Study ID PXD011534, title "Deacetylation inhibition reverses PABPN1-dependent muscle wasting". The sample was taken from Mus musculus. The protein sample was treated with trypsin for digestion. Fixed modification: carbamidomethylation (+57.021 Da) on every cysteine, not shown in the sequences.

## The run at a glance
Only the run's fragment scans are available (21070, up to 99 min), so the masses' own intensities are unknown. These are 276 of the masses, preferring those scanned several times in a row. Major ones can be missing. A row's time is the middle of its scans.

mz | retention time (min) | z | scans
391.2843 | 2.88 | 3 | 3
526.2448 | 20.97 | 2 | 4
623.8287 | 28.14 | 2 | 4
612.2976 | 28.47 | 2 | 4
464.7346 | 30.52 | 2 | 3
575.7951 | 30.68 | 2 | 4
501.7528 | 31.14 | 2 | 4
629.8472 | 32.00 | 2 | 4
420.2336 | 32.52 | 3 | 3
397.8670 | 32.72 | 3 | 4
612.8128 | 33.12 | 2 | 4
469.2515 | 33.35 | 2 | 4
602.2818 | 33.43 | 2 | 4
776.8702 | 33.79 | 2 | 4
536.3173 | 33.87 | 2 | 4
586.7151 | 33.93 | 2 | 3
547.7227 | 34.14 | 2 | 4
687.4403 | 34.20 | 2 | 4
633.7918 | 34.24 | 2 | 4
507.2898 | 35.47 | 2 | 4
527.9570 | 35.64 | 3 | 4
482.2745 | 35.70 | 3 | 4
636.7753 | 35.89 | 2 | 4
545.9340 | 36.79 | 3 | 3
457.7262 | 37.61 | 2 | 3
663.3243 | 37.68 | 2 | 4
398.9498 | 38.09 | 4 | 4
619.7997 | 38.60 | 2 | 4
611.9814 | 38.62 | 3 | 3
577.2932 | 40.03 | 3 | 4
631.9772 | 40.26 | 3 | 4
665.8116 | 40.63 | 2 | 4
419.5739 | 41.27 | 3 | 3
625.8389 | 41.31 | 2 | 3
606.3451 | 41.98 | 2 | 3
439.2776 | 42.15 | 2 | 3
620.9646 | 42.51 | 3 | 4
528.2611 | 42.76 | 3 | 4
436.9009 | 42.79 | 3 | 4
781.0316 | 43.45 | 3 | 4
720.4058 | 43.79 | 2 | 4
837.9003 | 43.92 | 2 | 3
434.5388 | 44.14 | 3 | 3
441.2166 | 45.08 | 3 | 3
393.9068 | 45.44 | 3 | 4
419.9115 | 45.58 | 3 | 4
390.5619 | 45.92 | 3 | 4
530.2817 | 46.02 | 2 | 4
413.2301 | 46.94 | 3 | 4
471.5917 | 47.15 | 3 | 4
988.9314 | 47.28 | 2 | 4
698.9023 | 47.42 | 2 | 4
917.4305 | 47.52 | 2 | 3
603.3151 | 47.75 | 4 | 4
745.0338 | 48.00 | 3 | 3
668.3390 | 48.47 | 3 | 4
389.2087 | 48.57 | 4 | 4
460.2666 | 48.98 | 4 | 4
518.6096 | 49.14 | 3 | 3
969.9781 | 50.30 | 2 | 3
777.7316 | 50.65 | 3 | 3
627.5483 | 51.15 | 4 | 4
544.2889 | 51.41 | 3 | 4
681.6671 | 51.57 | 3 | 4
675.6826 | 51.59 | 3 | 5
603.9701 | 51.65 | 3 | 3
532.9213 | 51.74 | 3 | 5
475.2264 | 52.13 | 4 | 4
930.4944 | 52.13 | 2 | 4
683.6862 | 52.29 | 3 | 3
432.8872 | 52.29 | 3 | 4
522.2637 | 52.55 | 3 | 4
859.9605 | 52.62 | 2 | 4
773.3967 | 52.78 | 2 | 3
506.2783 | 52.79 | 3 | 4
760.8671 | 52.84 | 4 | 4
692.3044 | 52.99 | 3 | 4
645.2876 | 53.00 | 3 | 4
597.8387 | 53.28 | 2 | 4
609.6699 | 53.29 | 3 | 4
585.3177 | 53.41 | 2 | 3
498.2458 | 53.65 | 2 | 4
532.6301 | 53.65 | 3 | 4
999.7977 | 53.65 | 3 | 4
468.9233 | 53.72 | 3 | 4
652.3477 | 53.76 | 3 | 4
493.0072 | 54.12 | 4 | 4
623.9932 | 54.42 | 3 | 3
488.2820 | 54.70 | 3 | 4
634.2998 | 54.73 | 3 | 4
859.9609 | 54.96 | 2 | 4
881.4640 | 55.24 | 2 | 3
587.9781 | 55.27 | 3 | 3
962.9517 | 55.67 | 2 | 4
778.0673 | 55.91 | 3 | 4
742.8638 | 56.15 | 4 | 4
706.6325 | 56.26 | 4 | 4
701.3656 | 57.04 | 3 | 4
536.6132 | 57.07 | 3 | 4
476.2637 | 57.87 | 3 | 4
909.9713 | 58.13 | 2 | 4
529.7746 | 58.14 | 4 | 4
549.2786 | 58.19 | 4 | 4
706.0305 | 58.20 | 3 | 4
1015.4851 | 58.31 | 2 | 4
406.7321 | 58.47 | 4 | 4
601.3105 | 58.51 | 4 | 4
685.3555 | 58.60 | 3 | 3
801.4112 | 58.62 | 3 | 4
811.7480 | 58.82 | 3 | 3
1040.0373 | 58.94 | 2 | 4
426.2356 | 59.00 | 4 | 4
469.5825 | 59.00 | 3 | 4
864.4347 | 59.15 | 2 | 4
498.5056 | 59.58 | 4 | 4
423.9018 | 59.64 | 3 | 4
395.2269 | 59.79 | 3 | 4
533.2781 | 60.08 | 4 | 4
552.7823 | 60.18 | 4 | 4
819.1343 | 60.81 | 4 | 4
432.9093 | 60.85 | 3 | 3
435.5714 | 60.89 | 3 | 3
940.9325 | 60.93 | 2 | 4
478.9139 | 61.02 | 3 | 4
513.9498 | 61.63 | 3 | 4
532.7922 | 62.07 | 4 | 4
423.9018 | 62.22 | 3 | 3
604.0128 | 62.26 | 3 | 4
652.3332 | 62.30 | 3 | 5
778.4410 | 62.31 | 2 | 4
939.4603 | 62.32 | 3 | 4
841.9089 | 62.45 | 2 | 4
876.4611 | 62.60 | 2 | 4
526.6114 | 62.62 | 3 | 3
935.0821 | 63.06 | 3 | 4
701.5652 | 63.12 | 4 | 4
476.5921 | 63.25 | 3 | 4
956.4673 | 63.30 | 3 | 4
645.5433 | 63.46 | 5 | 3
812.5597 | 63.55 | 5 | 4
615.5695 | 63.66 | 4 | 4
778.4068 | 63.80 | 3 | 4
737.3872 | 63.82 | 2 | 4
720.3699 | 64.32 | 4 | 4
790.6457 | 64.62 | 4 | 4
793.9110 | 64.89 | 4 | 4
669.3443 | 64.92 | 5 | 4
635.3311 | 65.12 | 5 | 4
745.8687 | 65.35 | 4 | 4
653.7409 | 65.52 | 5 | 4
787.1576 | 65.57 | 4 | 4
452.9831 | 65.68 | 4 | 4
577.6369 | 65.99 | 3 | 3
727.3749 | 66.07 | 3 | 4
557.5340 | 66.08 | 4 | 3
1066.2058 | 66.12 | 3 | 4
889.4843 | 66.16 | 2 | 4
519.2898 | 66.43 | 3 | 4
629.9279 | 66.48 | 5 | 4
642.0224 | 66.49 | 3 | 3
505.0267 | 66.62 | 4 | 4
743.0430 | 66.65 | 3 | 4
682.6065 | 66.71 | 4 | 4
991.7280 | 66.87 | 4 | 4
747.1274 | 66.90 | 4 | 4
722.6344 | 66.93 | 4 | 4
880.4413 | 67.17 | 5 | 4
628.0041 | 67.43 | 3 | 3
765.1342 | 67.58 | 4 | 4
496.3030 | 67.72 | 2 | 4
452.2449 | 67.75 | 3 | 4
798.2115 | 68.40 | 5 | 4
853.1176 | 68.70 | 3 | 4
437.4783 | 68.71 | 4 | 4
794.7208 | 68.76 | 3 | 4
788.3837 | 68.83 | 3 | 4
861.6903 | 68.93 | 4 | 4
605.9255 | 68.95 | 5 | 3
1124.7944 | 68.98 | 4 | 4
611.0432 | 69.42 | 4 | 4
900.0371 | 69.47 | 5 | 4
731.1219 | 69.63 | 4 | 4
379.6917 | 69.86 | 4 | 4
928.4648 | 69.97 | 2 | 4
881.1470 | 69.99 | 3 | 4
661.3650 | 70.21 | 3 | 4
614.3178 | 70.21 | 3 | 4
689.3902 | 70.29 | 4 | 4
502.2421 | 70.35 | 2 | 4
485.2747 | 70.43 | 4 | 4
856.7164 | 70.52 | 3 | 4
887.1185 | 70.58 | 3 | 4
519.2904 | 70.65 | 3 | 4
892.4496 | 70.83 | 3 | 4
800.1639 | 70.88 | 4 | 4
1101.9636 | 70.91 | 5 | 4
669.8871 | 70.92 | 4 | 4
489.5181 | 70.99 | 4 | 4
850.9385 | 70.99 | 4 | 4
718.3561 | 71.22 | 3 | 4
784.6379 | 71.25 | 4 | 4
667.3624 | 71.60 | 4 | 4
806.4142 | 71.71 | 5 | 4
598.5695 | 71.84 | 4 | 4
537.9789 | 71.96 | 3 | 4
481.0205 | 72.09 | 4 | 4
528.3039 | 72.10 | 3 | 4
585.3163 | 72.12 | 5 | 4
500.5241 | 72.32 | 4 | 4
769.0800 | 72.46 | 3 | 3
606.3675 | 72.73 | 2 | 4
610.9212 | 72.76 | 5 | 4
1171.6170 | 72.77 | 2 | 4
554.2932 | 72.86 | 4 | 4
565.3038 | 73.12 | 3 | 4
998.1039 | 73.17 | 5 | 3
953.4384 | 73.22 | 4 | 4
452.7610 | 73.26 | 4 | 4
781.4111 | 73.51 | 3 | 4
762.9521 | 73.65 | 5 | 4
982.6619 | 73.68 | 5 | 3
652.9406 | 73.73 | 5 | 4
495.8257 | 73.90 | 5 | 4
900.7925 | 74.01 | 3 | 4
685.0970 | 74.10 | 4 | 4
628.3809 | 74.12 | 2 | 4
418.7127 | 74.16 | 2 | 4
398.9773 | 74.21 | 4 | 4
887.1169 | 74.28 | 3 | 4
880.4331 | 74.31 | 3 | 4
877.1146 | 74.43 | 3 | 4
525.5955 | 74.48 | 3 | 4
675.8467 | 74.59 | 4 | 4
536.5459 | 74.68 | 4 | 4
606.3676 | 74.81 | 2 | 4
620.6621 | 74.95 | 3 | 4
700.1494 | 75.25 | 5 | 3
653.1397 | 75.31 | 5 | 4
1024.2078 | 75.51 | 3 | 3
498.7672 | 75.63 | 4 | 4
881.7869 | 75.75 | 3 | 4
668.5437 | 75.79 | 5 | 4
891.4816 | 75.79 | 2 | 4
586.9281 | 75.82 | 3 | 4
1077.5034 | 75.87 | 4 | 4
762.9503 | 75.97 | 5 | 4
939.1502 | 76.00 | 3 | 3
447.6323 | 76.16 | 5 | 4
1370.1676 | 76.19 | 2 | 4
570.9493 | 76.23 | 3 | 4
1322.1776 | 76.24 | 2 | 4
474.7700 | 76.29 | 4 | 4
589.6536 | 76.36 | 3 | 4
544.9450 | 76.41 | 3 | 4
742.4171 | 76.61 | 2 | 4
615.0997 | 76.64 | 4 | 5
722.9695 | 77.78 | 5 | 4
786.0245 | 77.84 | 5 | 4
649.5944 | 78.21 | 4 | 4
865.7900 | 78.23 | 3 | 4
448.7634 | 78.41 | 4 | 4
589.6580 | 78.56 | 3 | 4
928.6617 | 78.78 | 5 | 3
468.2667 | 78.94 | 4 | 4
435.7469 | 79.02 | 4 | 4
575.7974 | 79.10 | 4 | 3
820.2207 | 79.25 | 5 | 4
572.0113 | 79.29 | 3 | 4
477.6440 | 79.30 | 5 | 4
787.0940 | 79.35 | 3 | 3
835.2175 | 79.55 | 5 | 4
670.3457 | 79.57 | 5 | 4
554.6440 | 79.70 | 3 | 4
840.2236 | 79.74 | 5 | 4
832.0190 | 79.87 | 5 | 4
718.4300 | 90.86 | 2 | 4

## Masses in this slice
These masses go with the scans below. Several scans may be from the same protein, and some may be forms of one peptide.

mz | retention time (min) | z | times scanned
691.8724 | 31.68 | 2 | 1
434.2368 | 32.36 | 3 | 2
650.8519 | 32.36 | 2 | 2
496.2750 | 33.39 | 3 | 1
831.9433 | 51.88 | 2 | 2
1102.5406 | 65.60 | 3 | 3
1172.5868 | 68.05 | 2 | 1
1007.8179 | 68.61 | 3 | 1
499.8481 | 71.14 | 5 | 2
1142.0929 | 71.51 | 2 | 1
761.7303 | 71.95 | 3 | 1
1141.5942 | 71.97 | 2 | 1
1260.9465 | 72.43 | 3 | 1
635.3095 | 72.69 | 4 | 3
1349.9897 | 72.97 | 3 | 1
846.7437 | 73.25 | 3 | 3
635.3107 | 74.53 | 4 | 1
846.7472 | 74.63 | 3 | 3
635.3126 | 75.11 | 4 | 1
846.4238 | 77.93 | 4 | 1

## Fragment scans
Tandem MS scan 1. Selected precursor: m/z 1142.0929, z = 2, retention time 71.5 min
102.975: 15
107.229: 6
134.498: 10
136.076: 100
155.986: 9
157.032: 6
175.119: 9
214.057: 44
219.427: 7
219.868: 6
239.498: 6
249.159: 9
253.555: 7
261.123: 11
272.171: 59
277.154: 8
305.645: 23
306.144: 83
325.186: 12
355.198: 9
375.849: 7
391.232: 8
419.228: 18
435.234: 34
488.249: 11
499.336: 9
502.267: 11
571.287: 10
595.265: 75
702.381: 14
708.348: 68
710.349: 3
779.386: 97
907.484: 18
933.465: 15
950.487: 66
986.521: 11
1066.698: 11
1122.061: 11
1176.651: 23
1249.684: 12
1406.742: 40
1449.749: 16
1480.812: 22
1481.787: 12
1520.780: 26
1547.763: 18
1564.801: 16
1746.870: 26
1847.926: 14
Peak labels: 175.12 is y_1 +R, 272.17 is y_2 +P, 435.23 is y_3 +Y, 595.27 is y_4 +C, 708.35 is y_5 +L, 779.39 is y_6 +A, 950.49 is y_7 +K[+43.0058], 1176.65 is y_9 +LL, 1449.75 is y_12 +SAD, 306.14 is b_3 +AAY, 419.23 is b_4 +L, 933.47 is y_7-17, 1746.87 is y_15-17, 1847.93 is y_16-17, 502.27 is b_5-18, 702.38 is b_7-18, 391.23 is a_4, 249.16 is YL-28 internal, 261.12 is YP internal, 277.15 is YL internal, 136.08 is imm(Y)
Matches:
  AAYLTSLNSADLLK[+43.0058]ALCYPR 90%
Source protein: Myosin-4 (Myh4, Q5SX39)

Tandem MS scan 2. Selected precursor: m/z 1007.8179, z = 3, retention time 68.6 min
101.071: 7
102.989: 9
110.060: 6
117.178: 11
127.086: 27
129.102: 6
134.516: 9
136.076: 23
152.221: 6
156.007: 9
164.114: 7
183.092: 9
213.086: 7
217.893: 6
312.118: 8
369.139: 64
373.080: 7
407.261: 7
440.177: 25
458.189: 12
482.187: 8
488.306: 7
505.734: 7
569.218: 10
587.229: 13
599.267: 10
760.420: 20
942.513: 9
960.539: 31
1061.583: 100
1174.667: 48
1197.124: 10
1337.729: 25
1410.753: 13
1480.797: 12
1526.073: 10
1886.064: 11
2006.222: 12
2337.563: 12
Peak labels: 488.31 is y_4, 760.42 is y_7 +NSA, 960.54 is y_9 +SL, 1061.58 is y_10 +T, 1174.67 is y_11 +L, 1337.73 is y_12 +Y, 458.19 is b_4, 587.23 is b_5 +E, 129.10 is y_1-18, 369.14 is b_3-18, 440.18 is b_4-18, 569.22 is b_5-18, 213.09 is PD internal, 599.27 is PDGTEV internal, 101.07 is imm(Q), 136.08 is imm(Y)
Matches:
  EEQAEPDGTEVADK[+42.0106]AAYLTSLNSADLLK as its M+1 isotope 90%
Source protein: Myosin-4 (Myh4, Q5SX39)

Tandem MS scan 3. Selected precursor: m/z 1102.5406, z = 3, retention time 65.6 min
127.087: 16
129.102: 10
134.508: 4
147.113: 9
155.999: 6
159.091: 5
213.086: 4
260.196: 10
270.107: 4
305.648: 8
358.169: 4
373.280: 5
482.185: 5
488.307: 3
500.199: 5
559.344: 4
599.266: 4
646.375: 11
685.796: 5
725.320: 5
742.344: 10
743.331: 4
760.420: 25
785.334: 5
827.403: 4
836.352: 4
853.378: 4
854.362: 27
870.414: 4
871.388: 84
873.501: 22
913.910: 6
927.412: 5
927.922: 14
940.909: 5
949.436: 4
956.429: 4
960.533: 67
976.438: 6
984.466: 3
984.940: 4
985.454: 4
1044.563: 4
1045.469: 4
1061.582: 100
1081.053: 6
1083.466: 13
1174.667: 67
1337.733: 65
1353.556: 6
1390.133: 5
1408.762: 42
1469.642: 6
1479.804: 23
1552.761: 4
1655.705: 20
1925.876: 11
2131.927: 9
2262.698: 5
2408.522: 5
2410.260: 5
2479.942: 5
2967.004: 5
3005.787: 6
Peak labels: 147.11 is y_1 +K, 260.20 is y_2 +L, 373.28 is y_3 +L, 488.31 is y_4 +D, 559.34 is y_5 +A, 646.38 is y_6 +S, 760.42 is y_7 +N, 873.50 is y_8 +L, 960.53 is y_9 +S, 1061.58 is y_10 +T, 1174.67 is y_11 +L, 1337.73 is y_12 +Y, 1408.76 is y_13 +A, 1479.80 is y_14 +A, 742.34 is b_6, 871.39 is b_7 +E, 1083.47 is b_9 +PD, 685.80 is b_12^2+ +GTE, 1469.64 is b_13 +V, 1655.71 is b_15 +AD, 913.91 is b_16^2+ +K[+43.0058], 949.44 is b_17^2+ +A, 984.94 is b_18^2+ +A, 2131.93 is b_19 +Y, 129.10 is y_1-18, 1044.56 is y_10-17, 725.32 is b_6-17, 853.38 is b_7-18, 854.36 is b_7-17, 1353.56 is b_12-17, 940.91 is b_17-17^2+, 976.44 is b_18-17^2+, 213.09 is PD internal, 270.11 is PDG internal, 358.17 is ADK[+43.0058] internal, 500.20 is PDGTE internal, 599.27 is PDGTEV internal
Matches:
  QREEQAEPDGTEVADK[+43.0058]AAYLTSLNSADLLK 90%
Source protein: Myosin-4 (Myh4, Q5SX39)

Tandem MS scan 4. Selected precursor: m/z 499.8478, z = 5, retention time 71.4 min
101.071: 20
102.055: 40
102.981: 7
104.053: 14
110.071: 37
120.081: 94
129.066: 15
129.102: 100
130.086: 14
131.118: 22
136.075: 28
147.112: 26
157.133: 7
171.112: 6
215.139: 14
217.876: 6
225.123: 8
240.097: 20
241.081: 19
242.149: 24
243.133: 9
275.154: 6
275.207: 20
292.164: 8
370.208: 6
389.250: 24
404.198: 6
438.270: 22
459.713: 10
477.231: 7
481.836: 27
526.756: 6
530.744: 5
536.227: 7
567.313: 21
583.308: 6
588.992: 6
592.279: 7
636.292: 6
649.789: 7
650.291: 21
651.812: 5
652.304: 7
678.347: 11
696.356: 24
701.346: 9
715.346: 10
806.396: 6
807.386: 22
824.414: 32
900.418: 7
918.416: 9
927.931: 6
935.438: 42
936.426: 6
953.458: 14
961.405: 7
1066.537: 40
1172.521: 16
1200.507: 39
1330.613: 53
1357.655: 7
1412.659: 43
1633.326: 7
Peak labels: 147.11 is y_1 +K, 275.21 is y_2 +K, 438.27 is y_3 +Y, 567.31 is y_4 +E, 696.36 is y_5 +E, 824.41 is y_6 +Q, 953.46 is y_7 +E, 477.23 is y_7^2+, 1066.54 is y_8 +L, 583.31 is y_9^2+ +V, 242.15 is b_2 +LQ, 370.21 is b_3 +Q, 526.76 is b_8^2+, 592.28 is b_9^2+ +M, 1330.61 is b_10 +F, 715.35 is b_11^2+ +V, 129.10 is y_1-18, 130.09 is y_1-17, 275.15 is y_4-18^2+, 678.35 is y_5-18, 806.40 is y_6-18, 807.39 is y_6-17, 404.20 is y_6-17^2+, 935.44 is y_7-18, 936.43 is y_7-17, 225.12 is b_2-17, 1412.66 is b_11-17, 215.14 is LE-28 internal, 243.13 is LE internal, 292.16 is YK internal, 101.07 is imm(Q), 102.06 is imm(E), 104.05 is imm(M), 110.07 is imm(H), 120.08 is imm(F), 136.08 is imm(Y)
Matches:
  LQQFFNHHMFVLEQEEYKK 99%
Source protein: Myosin-4 (Myh4, Q5SX39) (or a close relative)

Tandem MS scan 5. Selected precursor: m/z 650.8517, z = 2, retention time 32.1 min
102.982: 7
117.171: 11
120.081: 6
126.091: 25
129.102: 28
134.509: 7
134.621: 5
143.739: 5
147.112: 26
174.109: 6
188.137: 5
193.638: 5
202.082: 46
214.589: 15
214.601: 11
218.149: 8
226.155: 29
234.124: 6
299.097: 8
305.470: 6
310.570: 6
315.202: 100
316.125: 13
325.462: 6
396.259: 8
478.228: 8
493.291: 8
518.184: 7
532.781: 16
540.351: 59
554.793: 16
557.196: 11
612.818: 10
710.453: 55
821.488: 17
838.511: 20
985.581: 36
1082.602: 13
Peak labels: 147.11 is y_1 +K, 218.15 is y_2 +A, 315.20 is y_3 +P, 540.35 is y_5 +PK, 710.45 is y_6 +K[+42.0106], 838.51 is y_7 +Q, 985.58 is y_8 +F, 493.29 is y_8^2+, 202.08 is b_2 +SN, 316.13 is b_3 +N, 129.10 is y_1-18, 821.49 is y_7-17, 1082.60 is y_9-17, 299.10 is b_3-17, 226.16 is PK internal, 396.26 is K[+42.0106]PK internal, 120.08 is imm(F), 126.09 is imm(K(ac)-17)
Matches:
  SNNFQK[+42.0106]PKPAK 99%
Source protein: Myosin-4 (Myh4, Q5SX39) (or a close relative)

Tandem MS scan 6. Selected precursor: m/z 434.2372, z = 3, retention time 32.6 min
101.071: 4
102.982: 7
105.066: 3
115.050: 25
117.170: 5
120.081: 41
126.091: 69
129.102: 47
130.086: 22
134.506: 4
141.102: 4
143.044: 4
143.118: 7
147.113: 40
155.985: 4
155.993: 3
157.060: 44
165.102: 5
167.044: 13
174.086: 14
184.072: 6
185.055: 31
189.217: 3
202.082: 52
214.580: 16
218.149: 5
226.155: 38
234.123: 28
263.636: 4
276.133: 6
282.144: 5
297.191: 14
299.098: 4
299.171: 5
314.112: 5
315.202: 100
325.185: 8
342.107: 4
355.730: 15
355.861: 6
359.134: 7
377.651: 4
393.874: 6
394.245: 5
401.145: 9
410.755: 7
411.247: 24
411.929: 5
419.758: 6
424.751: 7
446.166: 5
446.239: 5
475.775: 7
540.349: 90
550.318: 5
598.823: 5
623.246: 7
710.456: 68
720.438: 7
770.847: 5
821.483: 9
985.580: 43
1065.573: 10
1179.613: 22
The same neutral mass as scan 5, at another charge and at about the same time. The peaks in common include that scan's b_2, y_1, y_2, y_3, y_5, y_6 and y_8.
Peak labels: 147.11 is y_1 +K, 218.15 is y_2 +A, 315.20 is y_3 +P, 540.35 is y_5 +PK, 710.46 is y_6 +K[+42.0106], 355.73 is y_6^2+, 419.76 is y_7^2+ +Q, 985.58 is y_8 +F, 550.32 is y_9^2+ +N, 202.08 is b_2 +SN, 129.10 is y_1-18, 130.09 is y_1-17, 297.19 is y_3-18, 821.48 is y_7-17, 411.25 is y_7-17^2+, 598.82 is y_10-17^2+, 184.07 is b_2-18, 185.06 is b_2-17, 299.10 is b_3-17, 446.17 is b_4-17, 174.09 is a_2, 226.16 is PK internal, 276.13 is FQ internal, 299.17 is QK[+42.0106] internal, 394.25 is PKPA internal, 446.24 is FQK[+42.0106] internal, 101.07 is imm(Q), 120.08 is imm(F), 126.09 is imm(K(ac)-17), 143.12 is imm(K(ac))
Matches:
  SNNFQK[+42.0106]PKPAK 99%
Source protein: Myosin-4 (Myh4, Q5SX39) (or a close relative)

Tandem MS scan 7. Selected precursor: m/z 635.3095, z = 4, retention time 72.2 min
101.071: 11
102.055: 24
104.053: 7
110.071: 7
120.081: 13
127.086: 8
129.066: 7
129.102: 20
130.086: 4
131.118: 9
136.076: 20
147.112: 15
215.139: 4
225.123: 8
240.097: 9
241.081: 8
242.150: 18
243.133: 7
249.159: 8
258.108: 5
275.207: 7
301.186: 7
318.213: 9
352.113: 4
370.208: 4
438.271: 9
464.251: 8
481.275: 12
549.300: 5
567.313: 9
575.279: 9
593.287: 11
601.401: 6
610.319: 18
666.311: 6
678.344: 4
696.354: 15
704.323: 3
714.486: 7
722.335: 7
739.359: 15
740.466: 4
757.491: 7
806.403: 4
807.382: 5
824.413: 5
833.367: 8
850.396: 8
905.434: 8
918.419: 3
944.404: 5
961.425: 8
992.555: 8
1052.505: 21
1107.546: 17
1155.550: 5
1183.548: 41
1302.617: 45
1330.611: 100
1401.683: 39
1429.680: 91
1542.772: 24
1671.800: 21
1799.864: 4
Compared with scan 4, this peptide measures about 43.01 Da heavier. The peaks in common include that scan's b_2, b_3, b_10 and y_1. Moved by the same mass: scan 4's y_2 to 318.21, y_3 to 481.28, y_4 to 610.32, y_5 to 739.36.
Peak labels: 147.11 is y_1 +K, 318.21 is y_2 +K[+43.0058], 481.28 is y_3 +Y, 610.32 is y_4 +E, 739.36 is y_5 +E, 678.34 is y_10^2+, 242.15 is b_2 +LQ, 370.21 is b_3 +Q, 1052.51 is b_8, 1183.55 is b_9 +M, 1330.61 is b_10 +F, 1429.68 is b_11 +V, 1542.77 is b_12 +L, 1671.80 is b_13 +E, 1799.86 is b_14 +Q, 129.10 is y_1-18, 130.09 is y_1-17, 301.19 is y_2-17, 464.25 is y_3-17, 593.29 is y_4-17, 722.34 is y_5-17, 850.40 is y_6-17, 225.12 is b_2-17, 1155.55 is a_9, 1302.62 is a_10, 1401.68 is a_11, 215.14 is LE-28 internal, 240.10 is EQ-18 internal, 243.13 is LE internal, 258.11 is EQ internal, 101.07 is imm(Q), 102.06 is imm(E), 104.05 is imm(M), 110.07 is imm(H), 120.08 is imm(F), 136.08 is imm(Y)
Matches:
  LQQFFNHHMFVLEQEEYK[+43.0058]K 90%
Source protein: Myosin-4 (Myh4, Q5SX39) (or a close relative)

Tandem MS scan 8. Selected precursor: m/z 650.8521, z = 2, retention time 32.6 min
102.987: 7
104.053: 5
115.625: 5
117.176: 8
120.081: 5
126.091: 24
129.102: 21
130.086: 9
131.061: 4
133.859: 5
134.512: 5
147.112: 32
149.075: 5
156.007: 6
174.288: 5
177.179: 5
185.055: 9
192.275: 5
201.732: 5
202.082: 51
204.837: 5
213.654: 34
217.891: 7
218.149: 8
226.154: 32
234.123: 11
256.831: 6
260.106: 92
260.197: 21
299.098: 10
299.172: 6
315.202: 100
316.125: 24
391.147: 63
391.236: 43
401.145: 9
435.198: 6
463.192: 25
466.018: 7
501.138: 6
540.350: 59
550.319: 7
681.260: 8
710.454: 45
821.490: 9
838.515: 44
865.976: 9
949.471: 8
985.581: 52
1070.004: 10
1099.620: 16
Same neutral mass as scan 6, in a different charge state and at about the same time. Recurring here: scan 6's b_2, y_1, y_2, y_3, y_5, y_6, y_8 and y_9^2+.
Peak labels: 147.11 is y_1 +K, 218.15 is y_2 +A, 315.20 is y_3 +P, 540.35 is y_5 +PK, 710.45 is y_6 +K[+42.0106], 838.52 is y_7 +Q, 985.58 is y_8 +F, 1099.62 is y_9 +N, 550.32 is y_9^2+, 202.08 is b_2 +SN, 316.13 is b_3 +N, 463.19 is b_4 +F, 129.10 is y_1-18, 130.09 is y_1-17, 821.49 is y_7-17, 185.06 is b_2-17, 299.10 is b_3-17, 435.20 is a_4, 226.15 is PK internal, 299.17 is QK[+42.0106] internal, 120.08 is imm(F), 126.09 is imm(K(ac)-17)
Matches:
  SNNFQK[+42.0106]PKPAK 99%
Source protein: Myosin-4 (Myh4, Q5SX39) (or a close relative)

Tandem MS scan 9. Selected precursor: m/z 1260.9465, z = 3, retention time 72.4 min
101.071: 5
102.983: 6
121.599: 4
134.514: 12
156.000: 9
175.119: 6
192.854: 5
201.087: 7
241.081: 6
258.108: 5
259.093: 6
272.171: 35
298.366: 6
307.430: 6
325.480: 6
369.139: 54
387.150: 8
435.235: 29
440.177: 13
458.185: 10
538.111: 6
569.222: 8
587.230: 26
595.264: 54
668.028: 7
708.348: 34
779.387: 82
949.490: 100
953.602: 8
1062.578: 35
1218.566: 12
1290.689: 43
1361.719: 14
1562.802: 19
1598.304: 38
Against scan 1, the neutral mass is about 1497.65 Da heavier. The peaks in common include that scan's y_1, y_2, y_3, y_4, y_5 and y_6.
Peak labels: 175.12 is y_1 +R, 272.17 is y_2 +P, 435.24 is y_3 +Y, 595.26 is y_4 +C, 708.35 is y_5 +L, 779.39 is y_6 +A, 949.49 is y_7 +K[+42.0106], 1062.58 is y_8 +L, 1290.69 is y_10 +DL, 1361.72 is y_11 +A, 1562.80 is y_13 +NS, 259.09 is b_2 +EE, 387.15 is b_3 +Q, 458.19 is b_4 +A, 587.23 is b_5 +E, 241.08 is b_2-18, 369.14 is b_3-18, 440.18 is b_4-18, 569.22 is b_5-18, 201.09 is AE internal, 258.11 is EQ internal, 101.07 is imm(Q)
Matches:
  EEQAEPDGTEVADKAAYLTSLNSADLLK[+42.0106]ALCYPR 90%
Source protein: Myosin-4 (Myh4, Q5SX39)

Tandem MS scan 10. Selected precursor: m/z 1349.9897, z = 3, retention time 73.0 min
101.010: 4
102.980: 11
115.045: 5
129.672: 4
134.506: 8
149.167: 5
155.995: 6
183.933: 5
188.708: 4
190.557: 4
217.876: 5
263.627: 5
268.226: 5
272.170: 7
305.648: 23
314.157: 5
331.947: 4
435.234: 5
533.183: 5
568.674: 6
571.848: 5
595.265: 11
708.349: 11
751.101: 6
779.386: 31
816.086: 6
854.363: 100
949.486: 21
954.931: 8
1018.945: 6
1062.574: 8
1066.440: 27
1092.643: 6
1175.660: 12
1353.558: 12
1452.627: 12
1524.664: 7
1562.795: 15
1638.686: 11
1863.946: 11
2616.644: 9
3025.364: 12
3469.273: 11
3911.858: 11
Relative to scan 9, this peptide measures about 267.13 Da heavier. Shared peaks include that scan's y_2, y_3, y_4, y_5, y_6, y_7, y_8 and y_13. Moved by the same mass: that scan's b_5 to 854.36 (b_7 here).
Peak labels: 272.17 is y_2 +PR, 435.23 is y_3 +Y, 595.27 is y_4 +C, 708.35 is y_5 +L, 779.39 is y_6 +A, 949.49 is y_7 +K[+42.0106], 1062.57 is y_8 +L, 1175.66 is y_9 +L, 1562.80 is y_13, 1863.95 is y_16 +TSL, 854.36 is b_7, 1066.44 is b_9 +PD, 1353.56 is b_12 +GTE, 1452.63 is b_13 +V, 1638.69 is b_15 +AD, 954.93 is b_18^2+ +KAA
Matches:
  [-17.0265]-QREEQAEPDGTEVADKAAYLTSLNSADLLK[+42.0106]ALCYPR 90%
Source protein: Myosin-4 (Myh4, Q5SX39)

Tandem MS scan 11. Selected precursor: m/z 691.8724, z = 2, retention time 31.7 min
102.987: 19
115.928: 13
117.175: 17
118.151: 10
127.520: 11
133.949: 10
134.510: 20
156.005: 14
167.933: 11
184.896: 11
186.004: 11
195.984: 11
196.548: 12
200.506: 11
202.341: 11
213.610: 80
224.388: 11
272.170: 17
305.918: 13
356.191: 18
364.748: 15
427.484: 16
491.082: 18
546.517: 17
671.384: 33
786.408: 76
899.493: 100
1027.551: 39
Peak labels: 272.17 is y_2 +PR, 671.38 is y_5 +TK[+42.0106]Q, 786.41 is y_6 +D, 899.49 is y_7 +L, 1027.55 is y_8 +Q, 356.19 is b_3 +INQ
Matches:
  INQQLDTK[+42.0106]QPR 99%
Source protein: Myosin-4 (Myh4, Q5SX39) (or a close relative)

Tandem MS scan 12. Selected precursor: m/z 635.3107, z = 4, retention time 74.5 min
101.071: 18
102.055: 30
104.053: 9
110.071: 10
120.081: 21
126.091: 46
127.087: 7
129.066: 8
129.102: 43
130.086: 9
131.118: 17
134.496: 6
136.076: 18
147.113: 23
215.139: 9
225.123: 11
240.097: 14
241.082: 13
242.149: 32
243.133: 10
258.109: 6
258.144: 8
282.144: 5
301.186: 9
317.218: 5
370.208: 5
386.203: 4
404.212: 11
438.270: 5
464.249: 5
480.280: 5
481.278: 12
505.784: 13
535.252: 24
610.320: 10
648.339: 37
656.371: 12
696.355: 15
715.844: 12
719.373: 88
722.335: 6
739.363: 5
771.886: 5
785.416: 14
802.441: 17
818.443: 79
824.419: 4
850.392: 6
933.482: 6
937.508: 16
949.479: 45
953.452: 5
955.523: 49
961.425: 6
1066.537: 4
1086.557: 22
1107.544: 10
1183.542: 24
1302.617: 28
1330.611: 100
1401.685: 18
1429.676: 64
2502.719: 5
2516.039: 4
Peak labels: 147.11 is y_1 +K, 317.22 is y_2 +K[+42.0106], 480.28 is y_3 +Y, 242.15 is b_2 +LQ, 370.21 is b_3 +Q, 1183.54 is b_9, 1330.61 is b_10 +F, 1429.68 is b_11 +V, 771.89 is b_12^2+ +L, 129.10 is y_1-18, 130.09 is y_1-17, 225.12 is b_2-17, 1302.62 is a_10, 1401.69 is a_11, 101.07 is imm(Q), 102.06 is imm(E), 104.05 is imm(M), 110.07 is imm(H), 120.08 is imm(F), 126.09 is imm(K(ac)-17), 136.08 is imm(Y)
Matches:
  LQQFFNHHMFVLEQEEYK[+42.0106]K as its M+1 isotope 98%
Source protein: Myosin-4 (Myh4, Q5SX39) (or a close relative)

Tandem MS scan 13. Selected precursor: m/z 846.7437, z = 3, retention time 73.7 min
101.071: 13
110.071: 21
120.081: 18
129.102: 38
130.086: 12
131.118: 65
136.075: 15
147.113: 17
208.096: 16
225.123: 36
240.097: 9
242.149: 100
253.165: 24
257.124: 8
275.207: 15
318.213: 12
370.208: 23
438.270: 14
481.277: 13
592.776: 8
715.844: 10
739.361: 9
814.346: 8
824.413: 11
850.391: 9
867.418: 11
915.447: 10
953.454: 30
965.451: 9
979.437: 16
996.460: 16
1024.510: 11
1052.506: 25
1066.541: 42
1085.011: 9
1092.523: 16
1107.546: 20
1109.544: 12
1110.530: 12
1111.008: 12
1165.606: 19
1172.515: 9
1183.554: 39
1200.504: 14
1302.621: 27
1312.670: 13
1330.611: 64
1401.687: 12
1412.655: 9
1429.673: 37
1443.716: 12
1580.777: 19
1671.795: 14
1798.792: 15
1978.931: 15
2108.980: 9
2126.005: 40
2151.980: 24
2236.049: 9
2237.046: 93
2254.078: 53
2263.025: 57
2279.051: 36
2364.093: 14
Same neutral mass as scan 7, at another charge. The peaks in common include scan 7's b_9, b_10, b_11, b_13, y_1, y_2, y_3 and y_5.
Peak labels: 147.11 is y_1 +K, 318.21 is y_2 +K[+43.0058], 481.28 is y_3 +Y, 739.36 is y_5 +EE, 867.42 is y_6 +Q, 996.46 is y_7 +E, 1109.54 is y_8 +L, 1085.01 is y_16^2+, 242.15 is b_2 +LQ, 370.21 is b_3 +Q, 915.45 is b_7, 1052.51 is b_8 +H, 1183.55 is b_9 +M, 1330.61 is b_10 +F, 1429.67 is b_11 +V, 1671.80 is b_13 +LE, 1111.01 is b_17^2+, 129.10 is y_1-18, 130.09 is y_1-17, 850.39 is y_6-17, 979.44 is y_7-17, 1092.52 is y_8-17, 2151.98 is y_16-17, 2279.05 is y_17-18, 225.12 is b_2-17, 1412.66 is b_11-17, 1024.51 is a_8, 1302.62 is a_10, 1401.69 is a_11, 257.12 is QQ internal, 101.07 is imm(Q), 110.07 is imm(H), 120.08 is imm(F), 136.08 is imm(Y)
Matches:
  LQQFFNHHMFVLEQEEYK[+43.0058]K 90%
Source protein: Myosin-4 (Myh4, Q5SX39) (or a close relative)

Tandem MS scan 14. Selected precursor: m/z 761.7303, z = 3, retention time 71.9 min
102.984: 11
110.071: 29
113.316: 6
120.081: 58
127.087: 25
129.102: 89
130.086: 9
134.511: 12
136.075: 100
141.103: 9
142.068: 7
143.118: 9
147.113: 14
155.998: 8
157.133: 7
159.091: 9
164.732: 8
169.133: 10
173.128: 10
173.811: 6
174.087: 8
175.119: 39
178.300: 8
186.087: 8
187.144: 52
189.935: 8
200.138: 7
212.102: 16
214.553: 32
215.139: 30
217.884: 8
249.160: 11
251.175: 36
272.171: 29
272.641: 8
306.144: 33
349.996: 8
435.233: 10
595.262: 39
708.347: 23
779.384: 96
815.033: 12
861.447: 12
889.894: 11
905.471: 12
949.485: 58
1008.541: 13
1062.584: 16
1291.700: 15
Peak labels: 175.12 is y_1 +R, 272.17 is y_2 +P, 435.23 is y_3 +Y, 595.26 is y_4 +C, 708.35 is y_5 +L, 779.38 is y_6 +A, 949.49 is y_7 +K[+42.0106], 1062.58 is y_8 +L, 306.14 is b_3 +AAY, 187.14 is LT-28 internal, 215.14 is LT internal, 136.08 is imm(Y), 143.12 is imm(K(ac))
Matches:
  AAYLTSLNSADLLK[+42.0106]ALCYPR as its M+1 isotope 85%
  something else 15%
Source protein: Myosin-4 (Myh4, Q5SX39)

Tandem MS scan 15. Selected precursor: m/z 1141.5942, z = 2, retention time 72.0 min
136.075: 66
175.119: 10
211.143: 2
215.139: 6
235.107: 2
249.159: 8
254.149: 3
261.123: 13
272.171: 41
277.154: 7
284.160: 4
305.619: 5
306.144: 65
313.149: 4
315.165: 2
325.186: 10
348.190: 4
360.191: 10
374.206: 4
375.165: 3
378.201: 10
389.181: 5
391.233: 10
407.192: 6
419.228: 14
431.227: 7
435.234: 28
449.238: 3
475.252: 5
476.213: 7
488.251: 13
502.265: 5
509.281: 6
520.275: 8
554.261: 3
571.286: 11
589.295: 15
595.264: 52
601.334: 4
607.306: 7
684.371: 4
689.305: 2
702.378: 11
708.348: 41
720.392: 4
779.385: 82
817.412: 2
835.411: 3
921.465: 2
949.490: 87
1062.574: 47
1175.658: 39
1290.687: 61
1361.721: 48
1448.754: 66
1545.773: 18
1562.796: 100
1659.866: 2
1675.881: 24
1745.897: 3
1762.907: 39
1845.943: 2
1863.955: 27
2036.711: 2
Against scan 9, the neutral mass is about 1498.64 Da lighter. Shared peaks include that scan's y_4, y_5, y_6, y_7, y_8, y_10, y_11 and y_13.
Peak labels: 175.12 is y_1 +R, 272.17 is y_2 +P, 435.23 is y_3 +Y, 595.26 is y_4 +C, 708.35 is y_5 +L, 779.39 is y_6 +A, 949.49 is y_7 +K[+42.0106], 1062.57 is y_8 +L, 1175.66 is y_9 +L, 1290.69 is y_10 +D, 1361.72 is y_11 +A, 1448.75 is y_12 +S, 1562.80 is y_13 +N, 1675.88 is y_14 +L, 1762.91 is y_15 +S, 1863.96 is y_16 +T, 306.14 is b_3 +AAY, 419.23 is b_4 +L, 520.28 is b_5 +T, 607.31 is b_6 +S, 720.39 is b_7 +L, 921.47 is b_9 +NS, 1545.77 is y_13-17, 1745.90 is y_15-17, 1845.94 is y_16-18, 502.27 is b_5-18, 589.30 is b_6-18, 702.38 is b_7-18, 817.41 is b_8-17, 391.23 is a_4, 215.14 is LT internal, 235.11 is AY internal, 249.16 is YL-28 internal, 261.12 is YP internal, 277.15 is YL internal, 315.17 is SLN internal, 348.19 is AYL internal, 360.19 is YLT-18 internal, 378.20 is YLT internal, 449.24 is AYLT internal, 136.08 is imm(Y)
Matches:
  AAYLTSLNSADLLK[+42.0106]ALCYPR 99%
Source protein: Myosin-4 (Myh4, Q5SX39)

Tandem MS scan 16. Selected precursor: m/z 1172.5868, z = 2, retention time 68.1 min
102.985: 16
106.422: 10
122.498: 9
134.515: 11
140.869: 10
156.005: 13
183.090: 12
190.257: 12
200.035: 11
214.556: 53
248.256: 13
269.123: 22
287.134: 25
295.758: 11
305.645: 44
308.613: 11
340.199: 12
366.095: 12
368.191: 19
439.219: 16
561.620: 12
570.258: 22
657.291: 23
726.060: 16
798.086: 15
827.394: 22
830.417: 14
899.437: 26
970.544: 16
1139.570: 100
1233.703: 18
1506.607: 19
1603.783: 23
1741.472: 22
Peak labels: 439.22 is y_3 +YEK, 570.26 is y_4 +M, 657.29 is y_5 +S, 827.39 is y_6 +K[+42.0106], 1139.57 is y_10, 287.13 is b_3 +GQT, 269.12 is b_3-18, 368.19 is b_4-18
Matches:
  GQTVQQVYNSVGALAK[+42.0106]SMYEK as its M+1 isotope 75%
  GQTVQQVYN[+0.9840]SVGALAK[+42.0106]SMYEK 10%
The 1 Da shift has two readings: isotope or deamidation.
Source protein: Myosin-4 (Myh4, Q5SX39)

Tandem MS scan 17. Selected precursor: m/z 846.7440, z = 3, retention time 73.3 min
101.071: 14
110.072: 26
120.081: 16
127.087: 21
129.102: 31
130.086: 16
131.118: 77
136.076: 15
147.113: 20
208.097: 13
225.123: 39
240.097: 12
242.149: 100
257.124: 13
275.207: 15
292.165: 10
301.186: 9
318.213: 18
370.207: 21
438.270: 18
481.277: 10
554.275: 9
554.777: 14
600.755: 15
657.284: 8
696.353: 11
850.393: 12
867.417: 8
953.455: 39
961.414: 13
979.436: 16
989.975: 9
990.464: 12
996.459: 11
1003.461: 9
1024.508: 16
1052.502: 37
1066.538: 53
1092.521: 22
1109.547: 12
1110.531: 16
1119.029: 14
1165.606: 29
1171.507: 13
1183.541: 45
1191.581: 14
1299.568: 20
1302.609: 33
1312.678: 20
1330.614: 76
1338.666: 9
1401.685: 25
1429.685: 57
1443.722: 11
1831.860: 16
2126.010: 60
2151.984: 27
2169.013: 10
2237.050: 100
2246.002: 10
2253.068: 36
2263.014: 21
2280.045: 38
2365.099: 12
Same precursor as scan 13 and at about the same time. The peaks in common include that scan's b_10, b_11, y_1, y_2, y_3, y_6, y_7 and y_8.
Peak labels: 147.11 is y_1 +K, 318.21 is y_2 +K[+43.0058], 481.28 is y_3 +Y, 867.42 is y_6 +QEE, 996.46 is y_7 +E, 1109.55 is y_8 +L, 2169.01 is y_16, 242.15 is b_2 +LQ, 370.21 is b_3 +Q, 1052.50 is b_8, 1183.54 is b_9 +M, 1330.61 is b_10 +F, 1429.69 is b_11 +V, 129.10 is y_1-18, 130.09 is y_1-17, 301.19 is y_2-17, 850.39 is y_6-17, 979.44 is y_7-17, 1092.52 is y_8-17, 1191.58 is y_9-17, 1338.67 is y_10-17, 2151.98 is y_16-17, 2280.05 is y_17-17, 225.12 is b_2-17, 1024.51 is a_8, 1302.61 is a_10, 1401.69 is a_11, 257.12 is QQ internal, 101.07 is imm(Q), 110.07 is imm(H), 120.08 is imm(F), 136.08 is imm(Y)
Matches:
  LQQFFNHHMFVLEQEEYK[+43.0058]K 75%
  something else 25%
Source protein: Myosin-4 (Myh4, Q5SX39) (or a close relative), if the peptide is right

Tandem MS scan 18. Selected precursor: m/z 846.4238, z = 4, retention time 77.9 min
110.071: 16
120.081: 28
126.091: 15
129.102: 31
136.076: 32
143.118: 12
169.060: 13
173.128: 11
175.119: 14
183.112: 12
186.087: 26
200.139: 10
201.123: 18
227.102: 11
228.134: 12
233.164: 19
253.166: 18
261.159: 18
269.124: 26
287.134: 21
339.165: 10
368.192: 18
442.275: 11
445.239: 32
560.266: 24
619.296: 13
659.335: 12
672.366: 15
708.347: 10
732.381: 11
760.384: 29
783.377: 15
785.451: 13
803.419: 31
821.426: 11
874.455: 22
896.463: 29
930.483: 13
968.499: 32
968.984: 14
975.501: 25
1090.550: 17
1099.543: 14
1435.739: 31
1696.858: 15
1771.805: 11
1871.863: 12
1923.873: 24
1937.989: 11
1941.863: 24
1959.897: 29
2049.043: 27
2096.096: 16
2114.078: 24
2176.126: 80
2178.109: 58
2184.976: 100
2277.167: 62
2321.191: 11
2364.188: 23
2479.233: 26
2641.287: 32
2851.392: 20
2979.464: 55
Peak labels: 175.12 is y_1 +R, 708.35 is y_5, 821.43 is y_6 +L, 968.50 is y_7 +F, 1099.54 is y_8 +M, 760.38 is y_11^2+ +YEK, 968.98 is y_15^2+, 2178.11 is y_18 +GAL, 2277.17 is y_19 +V, 2364.19 is y_20 +S, 2641.29 is y_22 +YN, 186.09 is b_2 +GQ, 287.13 is b_3 +T, 803.42 is y_6-18, 2114.08 is y_18-64, 2851.39 is y_24-17, 2979.46 is y_25-17, 169.06 is b_2-17, 269.12 is b_3-18, 368.19 is b_4-18, 228.13 is VGA internal, 120.08 is imm(F), 136.08 is imm(Y)
Matches:
  GQTVQQVYNSVGALAKSMYEKMFLWM[+15.9949]VTR as its M+1 isotope 85%
  something else 15%
Source protein: Myosin-4 (Myh4, Q5SX39)

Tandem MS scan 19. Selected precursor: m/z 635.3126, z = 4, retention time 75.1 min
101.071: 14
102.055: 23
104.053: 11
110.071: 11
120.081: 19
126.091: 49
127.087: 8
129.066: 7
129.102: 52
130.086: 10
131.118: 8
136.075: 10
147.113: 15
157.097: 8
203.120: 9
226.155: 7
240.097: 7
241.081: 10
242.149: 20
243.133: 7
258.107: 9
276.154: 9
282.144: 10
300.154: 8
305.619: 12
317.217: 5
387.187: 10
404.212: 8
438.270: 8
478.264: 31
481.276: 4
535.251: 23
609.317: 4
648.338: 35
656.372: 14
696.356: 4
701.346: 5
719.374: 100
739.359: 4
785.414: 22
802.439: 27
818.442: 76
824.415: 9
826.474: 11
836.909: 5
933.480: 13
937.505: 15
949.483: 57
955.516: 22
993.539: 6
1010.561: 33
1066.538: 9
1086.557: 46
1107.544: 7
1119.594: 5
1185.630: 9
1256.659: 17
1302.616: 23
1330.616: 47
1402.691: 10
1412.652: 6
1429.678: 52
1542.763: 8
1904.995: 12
Peak labels: 147.11 is y_1 +K, 317.22 is y_2 +K[+42.0106], 609.32 is y_4 +EY, 242.15 is b_2 +LQ, 1330.62 is b_10, 1429.68 is b_11 +V, 1542.76 is b_12 +L, 129.10 is y_1-18, 130.09 is y_1-17, 1412.65 is b_11-17, 1302.62 is a_10, 101.07 is imm(Q), 102.06 is imm(E), 104.05 is imm(M), 110.07 is imm(H), 120.08 is imm(F), 126.09 is imm(K(ac)-17), 136.08 is imm(Y)
Matches:
  LQQFFNHHMFVLEQEEYK[+42.0106]K as its M+1 isotope 90%
Source protein: Myosin-4 (Myh4, Q5SX39) (or a close relative)

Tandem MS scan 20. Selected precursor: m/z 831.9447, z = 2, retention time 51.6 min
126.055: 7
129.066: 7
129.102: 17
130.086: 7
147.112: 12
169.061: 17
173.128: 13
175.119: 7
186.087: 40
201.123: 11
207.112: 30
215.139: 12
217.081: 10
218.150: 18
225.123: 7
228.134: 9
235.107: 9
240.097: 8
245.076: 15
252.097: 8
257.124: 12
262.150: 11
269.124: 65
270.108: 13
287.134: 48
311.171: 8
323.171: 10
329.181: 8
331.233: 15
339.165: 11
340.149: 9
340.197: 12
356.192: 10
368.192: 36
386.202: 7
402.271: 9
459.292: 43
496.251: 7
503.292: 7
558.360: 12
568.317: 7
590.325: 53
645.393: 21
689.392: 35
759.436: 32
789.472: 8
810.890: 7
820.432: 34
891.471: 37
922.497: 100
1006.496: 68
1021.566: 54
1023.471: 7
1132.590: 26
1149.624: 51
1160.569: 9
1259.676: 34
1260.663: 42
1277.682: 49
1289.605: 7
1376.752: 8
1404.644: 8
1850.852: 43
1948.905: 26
Peak labels: 147.11 is y_1 +K, 218.15 is y_2 +A, 331.23 is y_3 +L, 402.27 is y_4 +A, 459.29 is y_5 +G, 558.36 is y_6 +V, 645.39 is y_7 +S, 759.44 is y_8 +N, 922.50 is y_9 +Y, 1021.57 is y_10 +V, 1149.62 is y_11 +Q, 1277.68 is y_12 +Q, 1376.75 is y_13 +V, 186.09 is b_2 +GQ, 287.13 is b_3 +T, 386.20 is b_4 +V, 129.10 is y_1-18, 130.09 is y_1-17, 201.12 is y_2-17, 1132.59 is y_11-17, 1259.68 is y_12-18, 1260.66 is y_12-17, 169.06 is b_2-17, 269.12 is b_3-18, 270.11 is b_3-17, 368.19 is b_4-18, 496.25 is b_5-18, 129.07 is GA internal, 228.13 is VQ internal, 257.12 is QQ internal, 311.17 is QTV-18 internal, 329.18 is QTV internal, 356.19 is VQQ internal
Matches:
  GQTVQQVYNSVGALAK 99%
Source protein: Myosin-4 (Myh4, Q5SX39) (or a close relative)

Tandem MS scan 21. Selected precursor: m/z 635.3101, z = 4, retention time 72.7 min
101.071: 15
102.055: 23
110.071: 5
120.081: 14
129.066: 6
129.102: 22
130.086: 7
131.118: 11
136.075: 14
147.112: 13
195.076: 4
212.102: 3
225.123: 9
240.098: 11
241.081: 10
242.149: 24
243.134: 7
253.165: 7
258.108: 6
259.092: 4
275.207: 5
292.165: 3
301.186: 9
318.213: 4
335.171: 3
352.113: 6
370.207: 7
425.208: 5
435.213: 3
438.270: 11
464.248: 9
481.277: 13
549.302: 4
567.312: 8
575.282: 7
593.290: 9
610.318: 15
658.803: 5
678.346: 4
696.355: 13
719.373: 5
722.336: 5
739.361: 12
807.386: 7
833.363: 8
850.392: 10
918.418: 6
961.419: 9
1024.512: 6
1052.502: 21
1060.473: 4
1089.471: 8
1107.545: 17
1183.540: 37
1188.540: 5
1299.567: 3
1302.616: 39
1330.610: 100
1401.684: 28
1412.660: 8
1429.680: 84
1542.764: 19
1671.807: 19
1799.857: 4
The same neutral mass as scan 13, at another charge. The peaks in common include that scan's b_9, b_10, b_11, b_13, y_1, y_2, y_3 and y_5.
Peak labels: 147.11 is y_1 +K, 318.21 is y_2 +K[+43.0058], 481.28 is y_3 +Y, 610.32 is y_4 +E, 739.36 is y_5 +E, 678.35 is y_10^2+, 242.15 is b_2 +LQ, 370.21 is b_3 +Q, 1052.50 is b_8, 1183.54 is b_9 +M, 1330.61 is b_10 +F, 1429.68 is b_11 +V, 1542.76 is b_12 +L, 1671.81 is b_13 +E, 1799.86 is b_14 +Q, 129.10 is y_1-18, 130.09 is y_1-17, 301.19 is y_2-17, 464.25 is y_3-17, 593.29 is y_4-17, 722.34 is y_5-17, 850.39 is y_6-17, 425.21 is y_6-18^2+, 225.12 is b_2-17, 1412.66 is b_11-17, 1024.51 is a_8, 1302.62 is a_10, 1401.68 is a_11, 240.10 is EQ-18 internal, 241.08 is EE-18 internal, 243.13 is LE internal, 258.11 is EQ internal, 259.09 is EE internal, 335.17 is YK[+43.0058] internal, 101.07 is imm(Q), 102.06 is imm(E), 110.07 is imm(H), 120.08 is imm(F), 136.08 is imm(Y)
Matches:
  LQQFFNHHMFVLEQEEYK[+43.0058]K 90%
Source protein: Myosin-4 (Myh4, Q5SX39) (or a close relative)

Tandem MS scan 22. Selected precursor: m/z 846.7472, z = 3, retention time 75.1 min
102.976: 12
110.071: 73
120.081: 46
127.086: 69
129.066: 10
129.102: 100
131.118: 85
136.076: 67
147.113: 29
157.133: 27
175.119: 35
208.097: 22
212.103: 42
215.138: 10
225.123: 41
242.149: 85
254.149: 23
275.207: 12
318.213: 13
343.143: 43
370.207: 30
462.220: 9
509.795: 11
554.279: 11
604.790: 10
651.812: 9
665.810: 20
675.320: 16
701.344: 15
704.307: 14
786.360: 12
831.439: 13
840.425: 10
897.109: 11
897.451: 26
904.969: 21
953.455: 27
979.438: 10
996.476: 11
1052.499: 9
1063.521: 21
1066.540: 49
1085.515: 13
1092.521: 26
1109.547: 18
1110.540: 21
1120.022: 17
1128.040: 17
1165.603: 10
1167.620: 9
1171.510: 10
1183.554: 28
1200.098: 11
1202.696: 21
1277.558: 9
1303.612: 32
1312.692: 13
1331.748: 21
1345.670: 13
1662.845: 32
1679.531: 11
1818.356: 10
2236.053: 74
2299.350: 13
Peak labels: 147.11 is y_1 +K, 242.15 is b_2 +LQ, 370.21 is b_3 +Q, 1052.50 is b_8, 1183.55 is b_9 +M, 665.81 is b_10^2+ +F, 129.10 is y_1-18, 225.12 is b_2-17, 110.07 is imm(H), 120.08 is imm(F), 136.08 is imm(Y)
Matches:
  LQQFFNHHMFVLEQEEYK[+42.0106]K as its M+1 isotope 50%
  LQQFFNHHMFVLEQ[+0.9840]EEYK[+42.0106]K 10%
  something else 40%
The 1 Da shift has two readings: isotope or deamidation.
Source protein: Myosin-4 (Myh4, Q5SX39) (or a close relative), if the peptide is right

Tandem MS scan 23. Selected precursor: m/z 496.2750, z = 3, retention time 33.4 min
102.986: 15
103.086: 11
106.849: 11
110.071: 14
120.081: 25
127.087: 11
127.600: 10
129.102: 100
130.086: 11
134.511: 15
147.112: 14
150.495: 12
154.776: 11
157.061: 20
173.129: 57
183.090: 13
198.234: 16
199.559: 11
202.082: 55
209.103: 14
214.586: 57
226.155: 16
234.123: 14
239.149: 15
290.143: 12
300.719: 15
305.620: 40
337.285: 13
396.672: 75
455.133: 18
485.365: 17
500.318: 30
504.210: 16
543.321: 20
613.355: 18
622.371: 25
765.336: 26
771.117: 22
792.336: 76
Peak labels: 147.11 is y_1 +K, 500.32 is y_5, 202.08 is b_2 +SN, 129.10 is y_1-18, 130.09 is y_1-17, 120.08 is imm(F)
Matches:
  SNNFQKPK[+42.0106]PAKGK as its M+1 isotope 35%
  SNNFQK[+42.0106]PKPAKGK as its M+1 isotope 15%
  something else 50%
The site of the modification is ambiguous.
Source protein: Myosin-4 (Myh4, Q5SX39) (or a close relative), if the peptide is right

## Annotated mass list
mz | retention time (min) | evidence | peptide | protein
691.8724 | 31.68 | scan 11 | INQQLDTK[+42.0106]QPR | Myh4 (or a close relative)
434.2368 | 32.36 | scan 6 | SNNFQK[+42.0106]PKPAK | Myh4 (or a close relative)
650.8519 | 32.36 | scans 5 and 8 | SNNFQK[+42.0106]PKPAK | Myh4 (or a close relative)
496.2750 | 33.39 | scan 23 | SNNFQKPK[+42.0106]PAKGK as its M+1 isotope (only a guess) | Myh4 (or a close relative), if the peptide is right
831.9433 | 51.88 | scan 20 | GQTVQQVYNSVGALAK | Myh4 (or a close relative)
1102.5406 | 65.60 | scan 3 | QREEQAEPDGTEVADK[+43.0058]AAYLTSLNSADLLK | Myh4
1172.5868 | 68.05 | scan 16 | GQTVQQVYNSVGALAK[+42.0106]SMYEK as its M+1 isotope (uncertain) | Myh4
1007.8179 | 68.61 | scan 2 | EEQAEPDGTEVADK[+42.0106]AAYLTSLNSADLLK as its M+1 isotope | Myh4
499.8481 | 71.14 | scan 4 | LQQFFNHHMFVLEQEEYKK | Myh4 (or a close relative)
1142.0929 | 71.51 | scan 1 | AAYLTSLNSADLLK[+43.0058]ALCYPR | Myh4
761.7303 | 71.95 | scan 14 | AAYLTSLNSADLLK[+42.0106]ALCYPR as its M+1 isotope | Myh4
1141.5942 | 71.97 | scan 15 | AAYLTSLNSADLLK[+42.0106]ALCYPR | Myh4
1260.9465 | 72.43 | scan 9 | EEQAEPDGTEVADKAAYLTSLNSADLLK[+42.0106]ALCYPR | Myh4
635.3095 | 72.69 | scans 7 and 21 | LQQFFNHHMFVLEQEEYK[+43.0058]K | Myh4 (or a close relative)
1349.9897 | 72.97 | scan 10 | [-17.0265]-QREEQAEPDGTEVADKAAYLTSLNSADLLK[+42.0106]ALCYPR | Myh4
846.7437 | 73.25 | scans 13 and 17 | LQQFFNHHMFVLEQEEYK[+43.0058]K | Myh4 (or a close relative)
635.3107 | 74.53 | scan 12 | LQQFFNHHMFVLEQEEYK[+42.0106]K as its M+1 isotope | Myh4 (or a close relative)
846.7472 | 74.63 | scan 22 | LQQFFNHHMFVLEQEEYK[+42.0106]K as its M+1 isotope (uncertain) | Myh4 (or a close relative), if the peptide is right
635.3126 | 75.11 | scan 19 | LQQFFNHHMFVLEQEEYK[+42.0106]K as its M+1 isotope | Myh4 (or a close relative)
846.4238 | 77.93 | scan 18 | GQTVQQVYNSVGALAKSMYEKMFLWM[+15.9949]VTR as its M+1 isotope | Myh4

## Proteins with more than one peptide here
- Scans 1, 2, 3, 4, 5, 6, 7, 8, 9, 10, 11, 12, 13, 14, 15, 16, 18, 19, 20 and 21: 11 peptides of Myosin-4 (Myh4, Q5SX39). These scans cover residues 371-406, 417-456, 488-506 and 563-573 of its 1939 residues. 4 of the peptides could also come from a close relative. Scans 17, 22 and 23 may belong here too.